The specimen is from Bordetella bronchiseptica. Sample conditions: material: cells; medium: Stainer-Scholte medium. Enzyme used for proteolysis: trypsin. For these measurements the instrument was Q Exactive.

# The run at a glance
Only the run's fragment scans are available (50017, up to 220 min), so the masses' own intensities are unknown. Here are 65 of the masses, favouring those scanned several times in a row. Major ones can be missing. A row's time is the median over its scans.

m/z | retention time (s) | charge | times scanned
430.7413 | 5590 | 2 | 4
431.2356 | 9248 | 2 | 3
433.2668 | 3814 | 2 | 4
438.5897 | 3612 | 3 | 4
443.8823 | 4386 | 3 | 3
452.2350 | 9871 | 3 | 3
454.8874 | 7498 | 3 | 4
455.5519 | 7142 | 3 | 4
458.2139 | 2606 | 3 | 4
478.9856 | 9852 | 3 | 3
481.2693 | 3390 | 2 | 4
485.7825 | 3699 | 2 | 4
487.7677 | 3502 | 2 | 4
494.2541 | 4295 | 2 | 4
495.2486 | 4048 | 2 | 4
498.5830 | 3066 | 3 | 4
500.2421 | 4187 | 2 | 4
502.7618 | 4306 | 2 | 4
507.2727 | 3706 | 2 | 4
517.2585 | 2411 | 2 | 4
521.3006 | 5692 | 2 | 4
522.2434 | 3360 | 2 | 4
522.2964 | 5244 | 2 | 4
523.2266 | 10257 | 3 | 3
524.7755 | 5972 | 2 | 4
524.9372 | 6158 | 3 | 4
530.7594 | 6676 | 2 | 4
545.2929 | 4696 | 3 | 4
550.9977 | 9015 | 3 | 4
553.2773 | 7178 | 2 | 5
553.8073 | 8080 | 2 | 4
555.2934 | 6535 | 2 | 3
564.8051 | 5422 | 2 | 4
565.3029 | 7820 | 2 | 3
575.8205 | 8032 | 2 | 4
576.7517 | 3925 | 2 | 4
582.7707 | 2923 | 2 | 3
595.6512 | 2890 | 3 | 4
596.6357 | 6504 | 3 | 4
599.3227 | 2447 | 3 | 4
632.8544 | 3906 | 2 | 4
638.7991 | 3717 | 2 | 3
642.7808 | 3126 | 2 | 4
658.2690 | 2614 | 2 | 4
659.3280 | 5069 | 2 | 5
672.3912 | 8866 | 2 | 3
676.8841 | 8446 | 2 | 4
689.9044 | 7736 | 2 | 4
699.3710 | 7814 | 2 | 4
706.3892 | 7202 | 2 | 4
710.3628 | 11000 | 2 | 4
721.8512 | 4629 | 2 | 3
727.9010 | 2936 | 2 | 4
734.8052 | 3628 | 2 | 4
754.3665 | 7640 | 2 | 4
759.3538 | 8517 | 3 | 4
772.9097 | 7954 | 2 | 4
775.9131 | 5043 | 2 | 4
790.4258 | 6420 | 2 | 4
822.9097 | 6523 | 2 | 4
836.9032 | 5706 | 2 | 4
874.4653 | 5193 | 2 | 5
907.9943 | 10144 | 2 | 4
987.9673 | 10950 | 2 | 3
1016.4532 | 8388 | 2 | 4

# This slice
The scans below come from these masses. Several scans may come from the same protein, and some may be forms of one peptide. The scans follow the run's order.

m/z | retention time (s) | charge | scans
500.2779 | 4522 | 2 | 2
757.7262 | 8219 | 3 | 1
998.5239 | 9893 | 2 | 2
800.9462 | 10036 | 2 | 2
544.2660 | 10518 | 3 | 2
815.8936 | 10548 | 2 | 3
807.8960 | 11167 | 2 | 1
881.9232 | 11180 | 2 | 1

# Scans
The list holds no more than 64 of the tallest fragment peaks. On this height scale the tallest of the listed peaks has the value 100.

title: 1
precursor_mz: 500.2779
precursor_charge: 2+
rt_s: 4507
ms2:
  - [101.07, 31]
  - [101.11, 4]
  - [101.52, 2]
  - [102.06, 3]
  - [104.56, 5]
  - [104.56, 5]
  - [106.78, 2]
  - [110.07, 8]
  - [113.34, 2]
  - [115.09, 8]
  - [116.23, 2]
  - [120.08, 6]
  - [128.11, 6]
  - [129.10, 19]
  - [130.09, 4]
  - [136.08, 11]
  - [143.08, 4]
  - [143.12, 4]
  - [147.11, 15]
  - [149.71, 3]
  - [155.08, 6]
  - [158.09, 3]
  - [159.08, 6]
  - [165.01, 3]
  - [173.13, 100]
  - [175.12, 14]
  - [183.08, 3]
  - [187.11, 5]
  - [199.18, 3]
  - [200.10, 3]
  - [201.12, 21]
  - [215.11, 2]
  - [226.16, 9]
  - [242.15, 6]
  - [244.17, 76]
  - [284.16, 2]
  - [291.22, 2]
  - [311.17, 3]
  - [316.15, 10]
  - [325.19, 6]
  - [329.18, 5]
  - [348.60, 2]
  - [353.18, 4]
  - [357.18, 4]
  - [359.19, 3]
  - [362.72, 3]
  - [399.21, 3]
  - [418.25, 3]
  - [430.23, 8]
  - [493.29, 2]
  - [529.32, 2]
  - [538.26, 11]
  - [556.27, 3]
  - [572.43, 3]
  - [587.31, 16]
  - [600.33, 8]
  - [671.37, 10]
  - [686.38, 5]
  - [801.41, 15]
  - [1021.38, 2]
Possible sequences:
- SLQAGLADPK	0.99
Source protein: Tripartite tricarboxylate transporter family receptor (L490_3794, A0ABR4RB56)
Assigned peaks:
173.13: a2
244.17: y2
101.07: Q immonium
201.12: b2
129.10: y1-H2O
147.11: y1
671.37: y7
226.16: y2-H2O
600.33: y6
430.23: y4
242.15: internal-LQ
329.18: b3
130.09: y1-NH3
357.18: internal-GLAD
101.11: K immonium
200.10: internal-QA
311.17: b3-H2O
359.19: y3
Probable co-eluting peptide: TVDVPVSER, 2+, precursor 501.27. Ions: y1 175.12, b3 316.15, y5 587.31, y6 686.38, y7 801.41

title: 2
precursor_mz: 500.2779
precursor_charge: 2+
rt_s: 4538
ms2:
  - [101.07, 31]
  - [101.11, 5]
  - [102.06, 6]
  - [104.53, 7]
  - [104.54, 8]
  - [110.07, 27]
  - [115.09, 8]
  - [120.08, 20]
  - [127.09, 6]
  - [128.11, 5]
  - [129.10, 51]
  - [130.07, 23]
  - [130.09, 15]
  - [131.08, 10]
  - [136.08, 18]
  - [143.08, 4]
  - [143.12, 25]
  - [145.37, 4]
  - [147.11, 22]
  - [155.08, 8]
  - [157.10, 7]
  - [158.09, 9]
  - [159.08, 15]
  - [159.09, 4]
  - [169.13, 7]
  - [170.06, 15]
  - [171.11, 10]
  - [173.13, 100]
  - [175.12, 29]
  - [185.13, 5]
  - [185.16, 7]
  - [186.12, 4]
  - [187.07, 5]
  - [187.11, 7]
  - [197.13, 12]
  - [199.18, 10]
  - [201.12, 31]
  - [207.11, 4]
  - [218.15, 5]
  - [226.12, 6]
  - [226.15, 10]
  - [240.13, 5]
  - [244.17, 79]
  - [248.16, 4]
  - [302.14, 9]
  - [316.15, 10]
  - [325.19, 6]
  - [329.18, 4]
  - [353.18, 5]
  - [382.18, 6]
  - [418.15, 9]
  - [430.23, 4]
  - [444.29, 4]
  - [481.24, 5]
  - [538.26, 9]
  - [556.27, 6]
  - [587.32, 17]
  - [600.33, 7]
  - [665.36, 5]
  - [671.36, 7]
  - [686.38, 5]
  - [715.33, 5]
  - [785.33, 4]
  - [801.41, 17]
Same precursor as scan 1. The peaks in common include scan 1's b2, b3, y1, y2, y4, y6 and y7.
Possible sequences:
- SLQAGLADPK	0.99
Source protein: Tripartite tricarboxylate transporter family receptor (L490_3794, A0ABR4RB56)
Assigned peaks:
173.13: a2
244.17: y2
129.10: y1-H2O
201.12: b2
101.07: Q immonium
147.11: y1
130.09: y1-NH3
226.15: y2-H2O
671.36: y7
600.33: y6
101.11: K immonium
430.23: y4
329.18: b3

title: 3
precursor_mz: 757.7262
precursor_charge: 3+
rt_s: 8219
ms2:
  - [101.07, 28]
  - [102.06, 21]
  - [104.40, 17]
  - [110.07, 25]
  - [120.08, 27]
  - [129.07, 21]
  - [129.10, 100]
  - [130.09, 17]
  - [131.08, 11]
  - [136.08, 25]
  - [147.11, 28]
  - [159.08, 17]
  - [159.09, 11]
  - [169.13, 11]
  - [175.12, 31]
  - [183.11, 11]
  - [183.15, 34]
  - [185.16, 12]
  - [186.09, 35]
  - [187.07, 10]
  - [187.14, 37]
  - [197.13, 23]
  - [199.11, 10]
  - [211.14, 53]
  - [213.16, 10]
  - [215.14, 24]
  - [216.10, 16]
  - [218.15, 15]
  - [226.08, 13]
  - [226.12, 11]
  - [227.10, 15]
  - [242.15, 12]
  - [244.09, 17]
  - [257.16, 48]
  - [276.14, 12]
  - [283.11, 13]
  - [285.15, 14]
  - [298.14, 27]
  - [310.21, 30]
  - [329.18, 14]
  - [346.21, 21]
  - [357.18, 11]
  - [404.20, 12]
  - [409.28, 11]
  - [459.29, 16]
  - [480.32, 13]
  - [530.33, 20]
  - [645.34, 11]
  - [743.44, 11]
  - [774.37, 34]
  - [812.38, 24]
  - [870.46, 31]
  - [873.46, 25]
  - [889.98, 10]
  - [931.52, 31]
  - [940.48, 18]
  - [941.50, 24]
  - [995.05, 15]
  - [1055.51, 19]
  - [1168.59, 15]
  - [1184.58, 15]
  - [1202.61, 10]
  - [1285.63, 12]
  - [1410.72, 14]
Possible sequences:
- M(+15.99)KQLGAEVLTNEANPEALQAK	0.99
Source protein: Tripartite tricarboxylate transporter family receptor (L490_3794, A0ABR4RB56)
Assigned peaks:
129.10: y1-H2O
774.37: b7
870.46: y8
101.07: Q immonium
147.11: y1
298.14: internal-PEA
873.46: b8
941.50: y9
102.06: E immonium
346.21: y3
530.33: y5
130.09: y1-NH3
459.29: y4
218.15: y2
1184.58: y11
329.18: y3-NH3
276.14: b2
1285.63: y12
242.15: internal-LGA
404.20: b3
357.18: internal-GAEV
645.34: b6

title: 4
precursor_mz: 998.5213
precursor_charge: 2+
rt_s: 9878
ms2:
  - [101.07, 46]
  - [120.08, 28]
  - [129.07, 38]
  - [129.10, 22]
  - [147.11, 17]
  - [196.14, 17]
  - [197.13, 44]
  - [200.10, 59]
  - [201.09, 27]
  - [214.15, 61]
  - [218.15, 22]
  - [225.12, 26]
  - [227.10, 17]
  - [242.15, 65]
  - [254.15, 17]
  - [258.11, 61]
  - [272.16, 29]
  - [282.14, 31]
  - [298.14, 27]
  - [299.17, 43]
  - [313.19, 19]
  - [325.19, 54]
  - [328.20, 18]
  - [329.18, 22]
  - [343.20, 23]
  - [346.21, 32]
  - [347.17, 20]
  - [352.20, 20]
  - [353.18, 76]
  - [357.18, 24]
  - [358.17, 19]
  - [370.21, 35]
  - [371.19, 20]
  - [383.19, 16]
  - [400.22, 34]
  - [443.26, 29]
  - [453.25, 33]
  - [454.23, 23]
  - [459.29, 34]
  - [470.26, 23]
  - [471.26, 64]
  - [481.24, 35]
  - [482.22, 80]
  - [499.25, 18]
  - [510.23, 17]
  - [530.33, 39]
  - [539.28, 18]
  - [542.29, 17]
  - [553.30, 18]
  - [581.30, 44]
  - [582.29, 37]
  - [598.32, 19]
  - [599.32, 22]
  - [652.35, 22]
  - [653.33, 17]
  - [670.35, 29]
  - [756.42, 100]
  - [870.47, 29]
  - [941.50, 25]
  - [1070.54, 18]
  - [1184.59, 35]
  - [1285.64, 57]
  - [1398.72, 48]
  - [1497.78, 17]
Against scan 3, the neutral mass is about 275.13 Da lighter. The peaks in common include scan 3's y2, y3, y4, y5, y8, y9, y11 and y12. Moved by the same mass: scan 3's b6 to 370.21 (b4 here), b7 to 499.25 (b5 here), b8 to 598.32 (b6 here).
Possible sequences:
- QLGAEVLTNEANPEALQAK	0.99
Source protein: Tripartite tricarboxylate transporter family receptor (L490_3794, A0ABR4RB56)
Assigned peaks:
756.42: y7
482.22: b5-NH3
353.18: b4-NH3
242.15: b2
471.26: y9++
214.15: a2
258.11: internal-GAE
200.10: internal-QA
1285.64: y12
1398.72: y13
101.07: a1
581.30: b6-NH3
299.17: b3
530.33: y5
129.07: internal-GA
1184.59: y11
481.24: b5-H2O
370.21: b4
459.29: y4
346.21: y3
282.14: b3-NH3
870.47: y8
201.09: internal-AE
298.14: internal-PEA
225.12: b2-NH3
941.50: y9
357.18: internal-GAEV
329.18: y3-NH3
218.15: y2
129.10: y1-H2O
352.20: b4-H2O
371.19: internal-LGAE
313.19: internal-ALQ
598.32: b6
1070.54: y10
499.25: b5
328.20: y3-H2O
539.28: internal-PEALQ
1497.78: y14
147.11: y1
227.10: internal-PE

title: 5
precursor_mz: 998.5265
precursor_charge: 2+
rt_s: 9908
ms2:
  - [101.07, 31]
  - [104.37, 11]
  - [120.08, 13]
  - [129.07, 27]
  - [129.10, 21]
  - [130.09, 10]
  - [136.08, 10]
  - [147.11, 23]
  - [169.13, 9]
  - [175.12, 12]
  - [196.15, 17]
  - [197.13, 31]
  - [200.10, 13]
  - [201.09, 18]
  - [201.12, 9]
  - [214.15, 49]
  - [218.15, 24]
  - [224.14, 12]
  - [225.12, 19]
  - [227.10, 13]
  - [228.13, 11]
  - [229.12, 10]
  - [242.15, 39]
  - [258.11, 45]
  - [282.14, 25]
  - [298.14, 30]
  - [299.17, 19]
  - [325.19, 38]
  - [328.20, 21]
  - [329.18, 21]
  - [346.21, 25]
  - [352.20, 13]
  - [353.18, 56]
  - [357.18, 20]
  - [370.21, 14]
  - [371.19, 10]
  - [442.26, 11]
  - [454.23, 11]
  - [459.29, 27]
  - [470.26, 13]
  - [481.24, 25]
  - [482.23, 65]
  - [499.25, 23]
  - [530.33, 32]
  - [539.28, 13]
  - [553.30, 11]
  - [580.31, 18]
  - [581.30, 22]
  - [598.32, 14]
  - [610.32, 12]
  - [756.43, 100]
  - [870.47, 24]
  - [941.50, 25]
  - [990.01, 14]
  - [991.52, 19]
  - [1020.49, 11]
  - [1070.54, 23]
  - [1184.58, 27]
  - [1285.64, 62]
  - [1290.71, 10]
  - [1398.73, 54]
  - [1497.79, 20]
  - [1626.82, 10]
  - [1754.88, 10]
The same precursor as scan 4. Shared peaks include scan 4's y7, y8, y9, y10, y11, y12, y13 and y14.
Possible sequences:
- QLGAEVLTNEANPEALQAK	0.90
Source protein: Tripartite tricarboxylate transporter family receptor (L490_3794, A0ABR4RB56)
Assigned peaks:
756.43: y7
482.23: b5-NH3
1285.64: y12
353.18: b4-NH3
1398.73: y13
214.15: a2
258.11: internal-GAE
242.15: b2
530.33: y5
101.07: a1
298.14: internal-PEA
1184.58: y11
129.07: internal-GA
459.29: y4
941.50: y9
346.21: y3
282.14: b3-NH3
481.24: b5-H2O
870.47: y8
218.15: y2
147.11: y1
1070.54: y10
499.25: b5
581.30: b6-NH3
329.18: y3-NH3
328.20: y3-H2O
129.10: y1-H2O
357.18: internal-GAEV
1497.79: y14
299.17: b3
225.12: b2-NH3
580.31: b6-H2O
201.09: internal-AE
370.21: b4
598.32: b6
990.01: prec-NH3++
352.20: b4-H2O
539.28: internal-PEALQ
200.10: internal-QA
227.10: internal-PE
224.14: b2-H2O
610.32: internal-PEALQA
442.26: y4-NH3
371.19: internal-LGAE
1754.88: y17
229.12: internal-EV
130.09: y1-NH3
1626.82: y15
201.12: y2-NH3

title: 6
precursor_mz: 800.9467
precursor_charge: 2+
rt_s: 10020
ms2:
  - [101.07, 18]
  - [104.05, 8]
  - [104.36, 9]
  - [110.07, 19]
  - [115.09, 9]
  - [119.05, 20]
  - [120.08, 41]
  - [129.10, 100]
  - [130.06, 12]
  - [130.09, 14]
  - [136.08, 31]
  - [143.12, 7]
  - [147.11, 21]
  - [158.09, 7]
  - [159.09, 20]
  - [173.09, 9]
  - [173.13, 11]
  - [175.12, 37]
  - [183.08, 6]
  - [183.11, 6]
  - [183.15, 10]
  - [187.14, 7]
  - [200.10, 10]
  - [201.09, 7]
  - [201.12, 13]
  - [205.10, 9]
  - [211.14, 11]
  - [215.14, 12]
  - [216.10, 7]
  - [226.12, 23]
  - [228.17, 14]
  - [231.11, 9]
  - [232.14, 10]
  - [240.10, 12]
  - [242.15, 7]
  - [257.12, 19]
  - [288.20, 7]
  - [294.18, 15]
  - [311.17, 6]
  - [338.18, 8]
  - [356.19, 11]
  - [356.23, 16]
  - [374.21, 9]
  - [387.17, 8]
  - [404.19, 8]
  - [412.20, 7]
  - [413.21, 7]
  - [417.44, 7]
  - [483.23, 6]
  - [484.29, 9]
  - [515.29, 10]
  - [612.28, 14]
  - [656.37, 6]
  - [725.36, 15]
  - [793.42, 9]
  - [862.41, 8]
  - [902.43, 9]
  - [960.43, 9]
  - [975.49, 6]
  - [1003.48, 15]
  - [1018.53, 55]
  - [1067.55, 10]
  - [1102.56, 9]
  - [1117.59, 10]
Possible sequences:
- VKQQVPQWAELFK	0.99
Source protein: Tripartite tricarboxylate transporter family receptor (L490_3794, A0ABR4RB56)
Assigned peaks:
129.10: y1-H2O
1018.53: y8
120.08: F immonium
147.11: y1
159.09: W immonium
101.07: Q immonium
356.23: b3
294.18: y2
725.36: internal-PQWAEL
228.17: b2
612.28: internal-PQWAE
130.09: y1-NH3
356.19: internal-QQV
211.14: b2-NH3
484.29: b4
793.42: y6
387.17: internal-WAE
412.20: internal-PQW
483.23: internal-PQWA

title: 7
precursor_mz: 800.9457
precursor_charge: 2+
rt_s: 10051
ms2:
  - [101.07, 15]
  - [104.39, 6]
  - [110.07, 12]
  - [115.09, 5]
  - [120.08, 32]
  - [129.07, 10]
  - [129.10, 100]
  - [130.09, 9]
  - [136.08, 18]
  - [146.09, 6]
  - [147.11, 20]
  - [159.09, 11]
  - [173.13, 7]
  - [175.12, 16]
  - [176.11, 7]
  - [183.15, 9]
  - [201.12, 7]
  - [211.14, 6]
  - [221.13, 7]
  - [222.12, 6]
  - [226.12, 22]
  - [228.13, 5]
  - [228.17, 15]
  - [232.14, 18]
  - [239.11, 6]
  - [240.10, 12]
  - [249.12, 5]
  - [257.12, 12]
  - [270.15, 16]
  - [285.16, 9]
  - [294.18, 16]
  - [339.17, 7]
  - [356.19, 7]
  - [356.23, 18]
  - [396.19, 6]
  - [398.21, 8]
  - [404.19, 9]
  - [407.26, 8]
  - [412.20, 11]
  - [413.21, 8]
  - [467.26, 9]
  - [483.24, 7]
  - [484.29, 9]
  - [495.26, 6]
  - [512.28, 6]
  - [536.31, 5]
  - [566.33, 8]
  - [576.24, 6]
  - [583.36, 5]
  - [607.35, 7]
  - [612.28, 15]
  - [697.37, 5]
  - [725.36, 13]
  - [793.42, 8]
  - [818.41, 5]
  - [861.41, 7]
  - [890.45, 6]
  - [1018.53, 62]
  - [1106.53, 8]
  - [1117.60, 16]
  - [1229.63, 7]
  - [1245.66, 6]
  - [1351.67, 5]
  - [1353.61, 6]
Same precursor as scan 6. Shared peaks include scan 6's b2, b3, b4, y1, y2, y6 and y8.
Possible sequences:
- VKQQVPQWAELFK	0.99
Source protein: Tripartite tricarboxylate transporter family receptor (L490_3794, A0ABR4RB56)
Assigned peaks:
129.10: y1-H2O
1018.53: y8
120.08: F immonium
147.11: y1
356.23: b3
1117.60: y9
294.18: y2
612.28: internal-PQWAE
228.17: b2
101.07: Q immonium
725.36: internal-PQWAEL
159.09: W immonium
412.20: internal-PQW
484.29: b4
130.09: y1-NH3
467.26: b4-NH3
566.33: b5-NH3
407.26: y3
793.42: y6
483.24: internal-PQWA
356.19: internal-QQV
607.35: y5
1245.66: y10
211.14: b2-NH3
536.31: y4
583.36: b5

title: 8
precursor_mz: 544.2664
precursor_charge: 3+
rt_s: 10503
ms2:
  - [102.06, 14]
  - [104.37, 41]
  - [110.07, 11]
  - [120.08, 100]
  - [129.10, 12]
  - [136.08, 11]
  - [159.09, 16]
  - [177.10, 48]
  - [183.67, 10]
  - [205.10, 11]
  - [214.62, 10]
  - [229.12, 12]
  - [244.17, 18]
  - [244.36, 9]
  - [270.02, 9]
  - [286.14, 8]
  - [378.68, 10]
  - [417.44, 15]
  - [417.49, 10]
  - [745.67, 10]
Possible sequences:
- GFEVGIWHGM(+15.99)WAPK	0.60
Source protein: Tripartite tricarboxylate transporter family receptor (L490_3794, A0ABR4RB56), if the peptide is right
Assigned peaks:
120.08: F immonium
177.10: a2
244.17: y2
159.09: W immonium
102.06: E immonium
129.10: y1-H2O
229.12: internal-EV
110.07: H immonium
205.10: b2
286.14: internal-EVG

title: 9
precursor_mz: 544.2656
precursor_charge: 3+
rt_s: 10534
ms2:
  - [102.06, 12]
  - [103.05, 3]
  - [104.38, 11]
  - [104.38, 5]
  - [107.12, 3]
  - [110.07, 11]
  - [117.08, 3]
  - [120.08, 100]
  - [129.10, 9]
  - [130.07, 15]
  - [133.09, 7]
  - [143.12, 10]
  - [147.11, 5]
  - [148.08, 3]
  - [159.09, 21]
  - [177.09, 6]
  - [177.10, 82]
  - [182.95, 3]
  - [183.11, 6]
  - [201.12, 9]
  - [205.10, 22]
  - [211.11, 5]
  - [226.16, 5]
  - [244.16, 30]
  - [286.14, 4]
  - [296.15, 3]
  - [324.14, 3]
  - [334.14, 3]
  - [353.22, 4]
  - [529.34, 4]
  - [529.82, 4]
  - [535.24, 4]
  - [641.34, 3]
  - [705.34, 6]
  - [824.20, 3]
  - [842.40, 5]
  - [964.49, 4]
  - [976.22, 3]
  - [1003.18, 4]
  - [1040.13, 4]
Possible sequences:
- GFEVGIWHGM(+15.99)WAPK	0.90
Source protein: Tripartite tricarboxylate transporter family receptor (L490_3794, A0ABR4RB56)
Assigned peaks:
120.08: F immonium
177.10: a2
244.16: y2
205.10: b2
159.09: W immonium
102.06: E immonium
110.07: H immonium
129.10: y1-H2O
705.34: y6
842.40: y7
147.11: y1
226.16: y2-H2O
286.14: internal-EVG
324.14: internal-WH
641.34: y6-CH4SO
334.14: b3
296.15: internal-WH-CO

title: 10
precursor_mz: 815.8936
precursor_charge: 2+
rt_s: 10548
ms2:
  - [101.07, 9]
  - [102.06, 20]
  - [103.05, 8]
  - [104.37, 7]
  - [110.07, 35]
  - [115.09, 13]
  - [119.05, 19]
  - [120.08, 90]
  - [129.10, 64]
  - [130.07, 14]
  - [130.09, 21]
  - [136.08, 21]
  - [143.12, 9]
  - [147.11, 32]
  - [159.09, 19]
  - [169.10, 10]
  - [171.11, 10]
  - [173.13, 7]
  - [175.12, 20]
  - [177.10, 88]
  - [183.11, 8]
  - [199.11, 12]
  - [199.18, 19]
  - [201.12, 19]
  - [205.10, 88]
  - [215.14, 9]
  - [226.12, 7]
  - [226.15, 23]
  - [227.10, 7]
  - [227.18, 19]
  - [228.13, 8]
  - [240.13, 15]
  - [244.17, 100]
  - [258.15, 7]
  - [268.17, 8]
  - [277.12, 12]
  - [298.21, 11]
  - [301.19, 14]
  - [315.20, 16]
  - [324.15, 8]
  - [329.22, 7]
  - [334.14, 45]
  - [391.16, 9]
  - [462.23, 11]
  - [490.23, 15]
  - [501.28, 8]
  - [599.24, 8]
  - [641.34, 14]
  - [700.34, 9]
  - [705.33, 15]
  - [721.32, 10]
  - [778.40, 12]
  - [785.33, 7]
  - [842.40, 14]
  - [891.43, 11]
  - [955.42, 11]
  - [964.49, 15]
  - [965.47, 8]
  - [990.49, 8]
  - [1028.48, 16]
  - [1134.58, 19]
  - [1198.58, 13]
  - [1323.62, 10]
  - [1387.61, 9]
Same neutral mass as scan 9, at another charge and at about the same time. Recurring here: that scan's b2, b3, y1, y2, y6 and y7.
Possible sequences:
- GFEVGIWHGM(+15.99)WAPK	0.99
Source protein: Tripartite tricarboxylate transporter family receptor (L490_3794, A0ABR4RB56)
Assigned peaks:
244.17: y2
120.08: F immonium
205.10: b2
177.10: a2
129.10: y1-H2O
334.14: b3
110.07: H immonium
147.11: y1
226.15: y2-H2O
130.09: y1-NH3
102.06: E immonium
159.09: W immonium
1134.58: y10-CH4SO
1028.48: y8
315.20: y3
705.33: y6
490.23: b5
641.34: y6-CH4SO
842.40: y7
1198.58: y10
277.12: internal-FE
778.40: y7-CH4SO
462.23: a5
171.11: internal-GI
169.10: internal-AP
1323.62: b12-CH4SO
143.12: internal-GI-CO
1387.61: b12
324.15: internal-WH
501.28: y4
965.47: b9-H2O

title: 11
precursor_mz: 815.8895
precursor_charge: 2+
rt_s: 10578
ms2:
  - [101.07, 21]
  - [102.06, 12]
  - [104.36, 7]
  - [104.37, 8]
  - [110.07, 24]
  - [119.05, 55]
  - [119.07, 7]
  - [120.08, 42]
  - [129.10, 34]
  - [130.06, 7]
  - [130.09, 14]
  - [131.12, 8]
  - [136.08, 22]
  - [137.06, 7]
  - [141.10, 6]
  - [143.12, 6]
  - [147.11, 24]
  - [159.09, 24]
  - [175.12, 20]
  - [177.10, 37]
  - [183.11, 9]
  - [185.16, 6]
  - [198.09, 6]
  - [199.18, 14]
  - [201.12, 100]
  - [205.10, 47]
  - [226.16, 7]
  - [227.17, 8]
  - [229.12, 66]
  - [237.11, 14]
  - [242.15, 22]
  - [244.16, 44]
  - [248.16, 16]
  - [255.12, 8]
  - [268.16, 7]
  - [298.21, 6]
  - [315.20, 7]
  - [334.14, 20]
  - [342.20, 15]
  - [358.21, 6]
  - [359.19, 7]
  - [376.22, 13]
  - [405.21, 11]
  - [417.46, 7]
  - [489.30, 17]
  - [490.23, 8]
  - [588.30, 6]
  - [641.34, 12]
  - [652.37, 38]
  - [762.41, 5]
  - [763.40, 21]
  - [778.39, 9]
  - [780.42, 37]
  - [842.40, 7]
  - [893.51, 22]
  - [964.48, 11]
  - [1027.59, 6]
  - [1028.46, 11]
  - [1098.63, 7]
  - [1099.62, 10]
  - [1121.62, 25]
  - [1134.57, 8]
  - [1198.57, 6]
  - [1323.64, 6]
Same precursor as scan 10. The peaks in common include scan 10's b3, b5, y1, y2, y3, y7, y8 and y10.
Possible sequences:
- GFEVGIWHGM(+15.99)WAPK	0.90
Source protein: Tripartite tricarboxylate transporter family receptor (L490_3794, A0ABR4RB56)
Assigned peaks:
205.10: b2
244.16: y2
120.08: F immonium
177.10: a2
129.10: y1-H2O
147.11: y1
159.09: W immonium
110.07: H immonium
334.14: b3
130.09: y1-NH3
102.06: E immonium
641.34: y6-CH4SO
1028.46: y8
964.48: y8-CH4SO
778.39: y7-CH4SO
490.23: b5
1134.57: y10-CH4SO
315.20: y3
226.16: y2-H2O
842.40: y7
1198.57: y10

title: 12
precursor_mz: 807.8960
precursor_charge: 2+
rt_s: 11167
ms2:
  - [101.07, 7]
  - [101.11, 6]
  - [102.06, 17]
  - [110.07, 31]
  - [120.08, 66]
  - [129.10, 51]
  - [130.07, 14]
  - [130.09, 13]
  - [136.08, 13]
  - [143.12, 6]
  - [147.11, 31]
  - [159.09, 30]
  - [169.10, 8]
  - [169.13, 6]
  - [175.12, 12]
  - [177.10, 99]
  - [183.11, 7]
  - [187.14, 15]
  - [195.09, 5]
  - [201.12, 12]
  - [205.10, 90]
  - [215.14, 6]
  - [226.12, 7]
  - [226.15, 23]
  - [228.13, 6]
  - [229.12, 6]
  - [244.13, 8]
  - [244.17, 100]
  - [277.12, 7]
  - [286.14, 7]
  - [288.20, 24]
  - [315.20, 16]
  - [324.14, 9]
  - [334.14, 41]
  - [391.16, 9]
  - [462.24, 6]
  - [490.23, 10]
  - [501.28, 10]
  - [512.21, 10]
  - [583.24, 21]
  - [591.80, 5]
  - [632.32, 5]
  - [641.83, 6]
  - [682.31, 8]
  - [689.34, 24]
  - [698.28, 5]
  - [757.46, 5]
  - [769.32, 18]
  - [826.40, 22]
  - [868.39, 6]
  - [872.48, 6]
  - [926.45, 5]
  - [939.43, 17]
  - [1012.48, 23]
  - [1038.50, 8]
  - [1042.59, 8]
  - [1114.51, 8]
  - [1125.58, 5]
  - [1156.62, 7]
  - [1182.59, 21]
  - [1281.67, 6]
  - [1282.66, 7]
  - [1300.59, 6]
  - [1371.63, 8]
Compared with scan 11, this peptide measures about 15.99 Da lighter. Shared peaks include scan 11's b2, b3, b5, y1, y2 and y3. Moved by the same mass: scan 11's y7 to 826.40, y8 to 1012.48, y10 to 1182.59.
Possible sequences:
- GFEVGIWHGMWAPK	0.99
Source protein: Tripartite tricarboxylate transporter family receptor (L490_3794, A0ABR4RB56)
Assigned peaks:
244.17: y2
177.10: a2
205.10: b2
120.08: F immonium
129.10: y1-H2O
334.14: b3
110.07: H immonium
147.11: y1
159.09: W immonium
689.34: y6
1012.48: y8
226.15: y2-H2O
826.40: y7
1182.59: y10
102.06: E immonium
315.20: y3
130.09: y1-NH3
201.12: internal-EV-CO
512.21: internal-WHGM
490.23: b5
501.28: y4
324.14: internal-WH
1114.51: b10
1371.63: b12
169.10: internal-AP
277.12: internal-FE
286.14: internal-EVG
1282.66: y11 13C
1281.67: y11
101.11: K immonium
1300.59: b11
229.12: internal-EV
462.24: a5
1125.58: y9
195.09: internal-HG
632.32: y5
591.80: y10++
926.45: b8

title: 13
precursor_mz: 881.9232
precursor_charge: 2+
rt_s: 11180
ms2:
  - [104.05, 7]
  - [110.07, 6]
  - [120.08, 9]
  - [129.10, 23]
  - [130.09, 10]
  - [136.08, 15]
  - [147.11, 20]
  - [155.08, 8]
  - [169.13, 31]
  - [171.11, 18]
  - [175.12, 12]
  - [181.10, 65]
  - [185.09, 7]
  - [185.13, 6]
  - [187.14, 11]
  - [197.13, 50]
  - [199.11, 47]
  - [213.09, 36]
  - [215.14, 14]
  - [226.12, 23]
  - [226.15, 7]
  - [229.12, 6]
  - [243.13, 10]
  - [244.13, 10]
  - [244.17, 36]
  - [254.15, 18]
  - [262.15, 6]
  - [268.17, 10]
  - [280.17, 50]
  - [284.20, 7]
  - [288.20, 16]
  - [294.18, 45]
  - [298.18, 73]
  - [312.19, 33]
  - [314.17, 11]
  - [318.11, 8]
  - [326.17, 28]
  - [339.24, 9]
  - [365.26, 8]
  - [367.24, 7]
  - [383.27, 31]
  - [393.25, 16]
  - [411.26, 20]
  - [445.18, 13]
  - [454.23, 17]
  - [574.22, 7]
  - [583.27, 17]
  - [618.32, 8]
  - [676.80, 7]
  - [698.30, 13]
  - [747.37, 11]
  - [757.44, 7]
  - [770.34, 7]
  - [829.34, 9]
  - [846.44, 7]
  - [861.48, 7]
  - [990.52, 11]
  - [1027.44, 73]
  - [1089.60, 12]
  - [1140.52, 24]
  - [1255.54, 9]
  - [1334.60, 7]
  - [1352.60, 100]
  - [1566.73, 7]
Possible sequences:
- VPTLPDLPTMDESGYK	0.90
Source protein: Tripartite tricarboxylate transporter family receptor (L490_3794, A0ABR4RB56)
Assigned peaks:
1352.60: y12
298.18: b3
1027.44: y9
181.10: internal-PT-H2O
280.17: b3-H2O
197.13: b2
199.11: internal-PT
294.18: internal-PTL-H2O
213.09: internal-PD
312.19: internal-PTL
169.13: a2
383.27: a4
326.17: internal-LPD
1140.52: y10
129.10: y1-H2O
147.11: y1
411.26: b4
171.11: internal-PT-CO
583.27: y5
454.23: y4
393.25: b4-H2O
136.08: Y immonium
215.14: internal-TL
445.18: internal-PTMD
698.30: y6
187.14: internal-TL-CO
130.09: y1-NH3
829.34: y7
1255.54: y11
1566.73: y14
574.22: internal-PTMDE
104.05: M immonium
185.09: internal-PD-CO
676.80: y12++
229.12: internal-DL

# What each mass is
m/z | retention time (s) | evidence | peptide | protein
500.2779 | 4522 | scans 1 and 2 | SLQAGLADPK | Tripartite tricarboxylate transporter family receptor (A0ABR4RB56)
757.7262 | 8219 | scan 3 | M(+15.99)KQLGAEVLTNEANPEALQAK | Tripartite tricarboxylate transporter family receptor (A0ABR4RB56)
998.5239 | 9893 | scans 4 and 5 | QLGAEVLTNEANPEALQAK | Tripartite tricarboxylate transporter family receptor (A0ABR4RB56)
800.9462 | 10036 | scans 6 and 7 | VKQQVPQWAELFK | Tripartite tricarboxylate transporter family receptor (A0ABR4RB56)
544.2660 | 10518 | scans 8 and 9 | GFEVGIWHGM(+15.99)WAPK | Tripartite tricarboxylate transporter family receptor (A0ABR4RB56)
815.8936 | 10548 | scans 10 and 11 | GFEVGIWHGM(+15.99)WAPK | Tripartite tricarboxylate transporter family receptor (A0ABR4RB56)
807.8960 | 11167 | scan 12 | GFEVGIWHGMWAPK | Tripartite tricarboxylate transporter family receptor (A0ABR4RB56)
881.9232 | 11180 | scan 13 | VPTLPDLPTMDESGYK | Tripartite tricarboxylate transporter family receptor (A0ABR4RB56)

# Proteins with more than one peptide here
- Scans 1, 2, 3, 4, 5, 6, 7, 9, 10, 11, 12 and 13: 6 peptides of Tripartite tricarboxylate transporter family receptor (L490_3794, A0ABR4RB56). These scans cover residues 229-258, 271-280 and 285-318 of its 325 residues. Scan 8 may belong here too.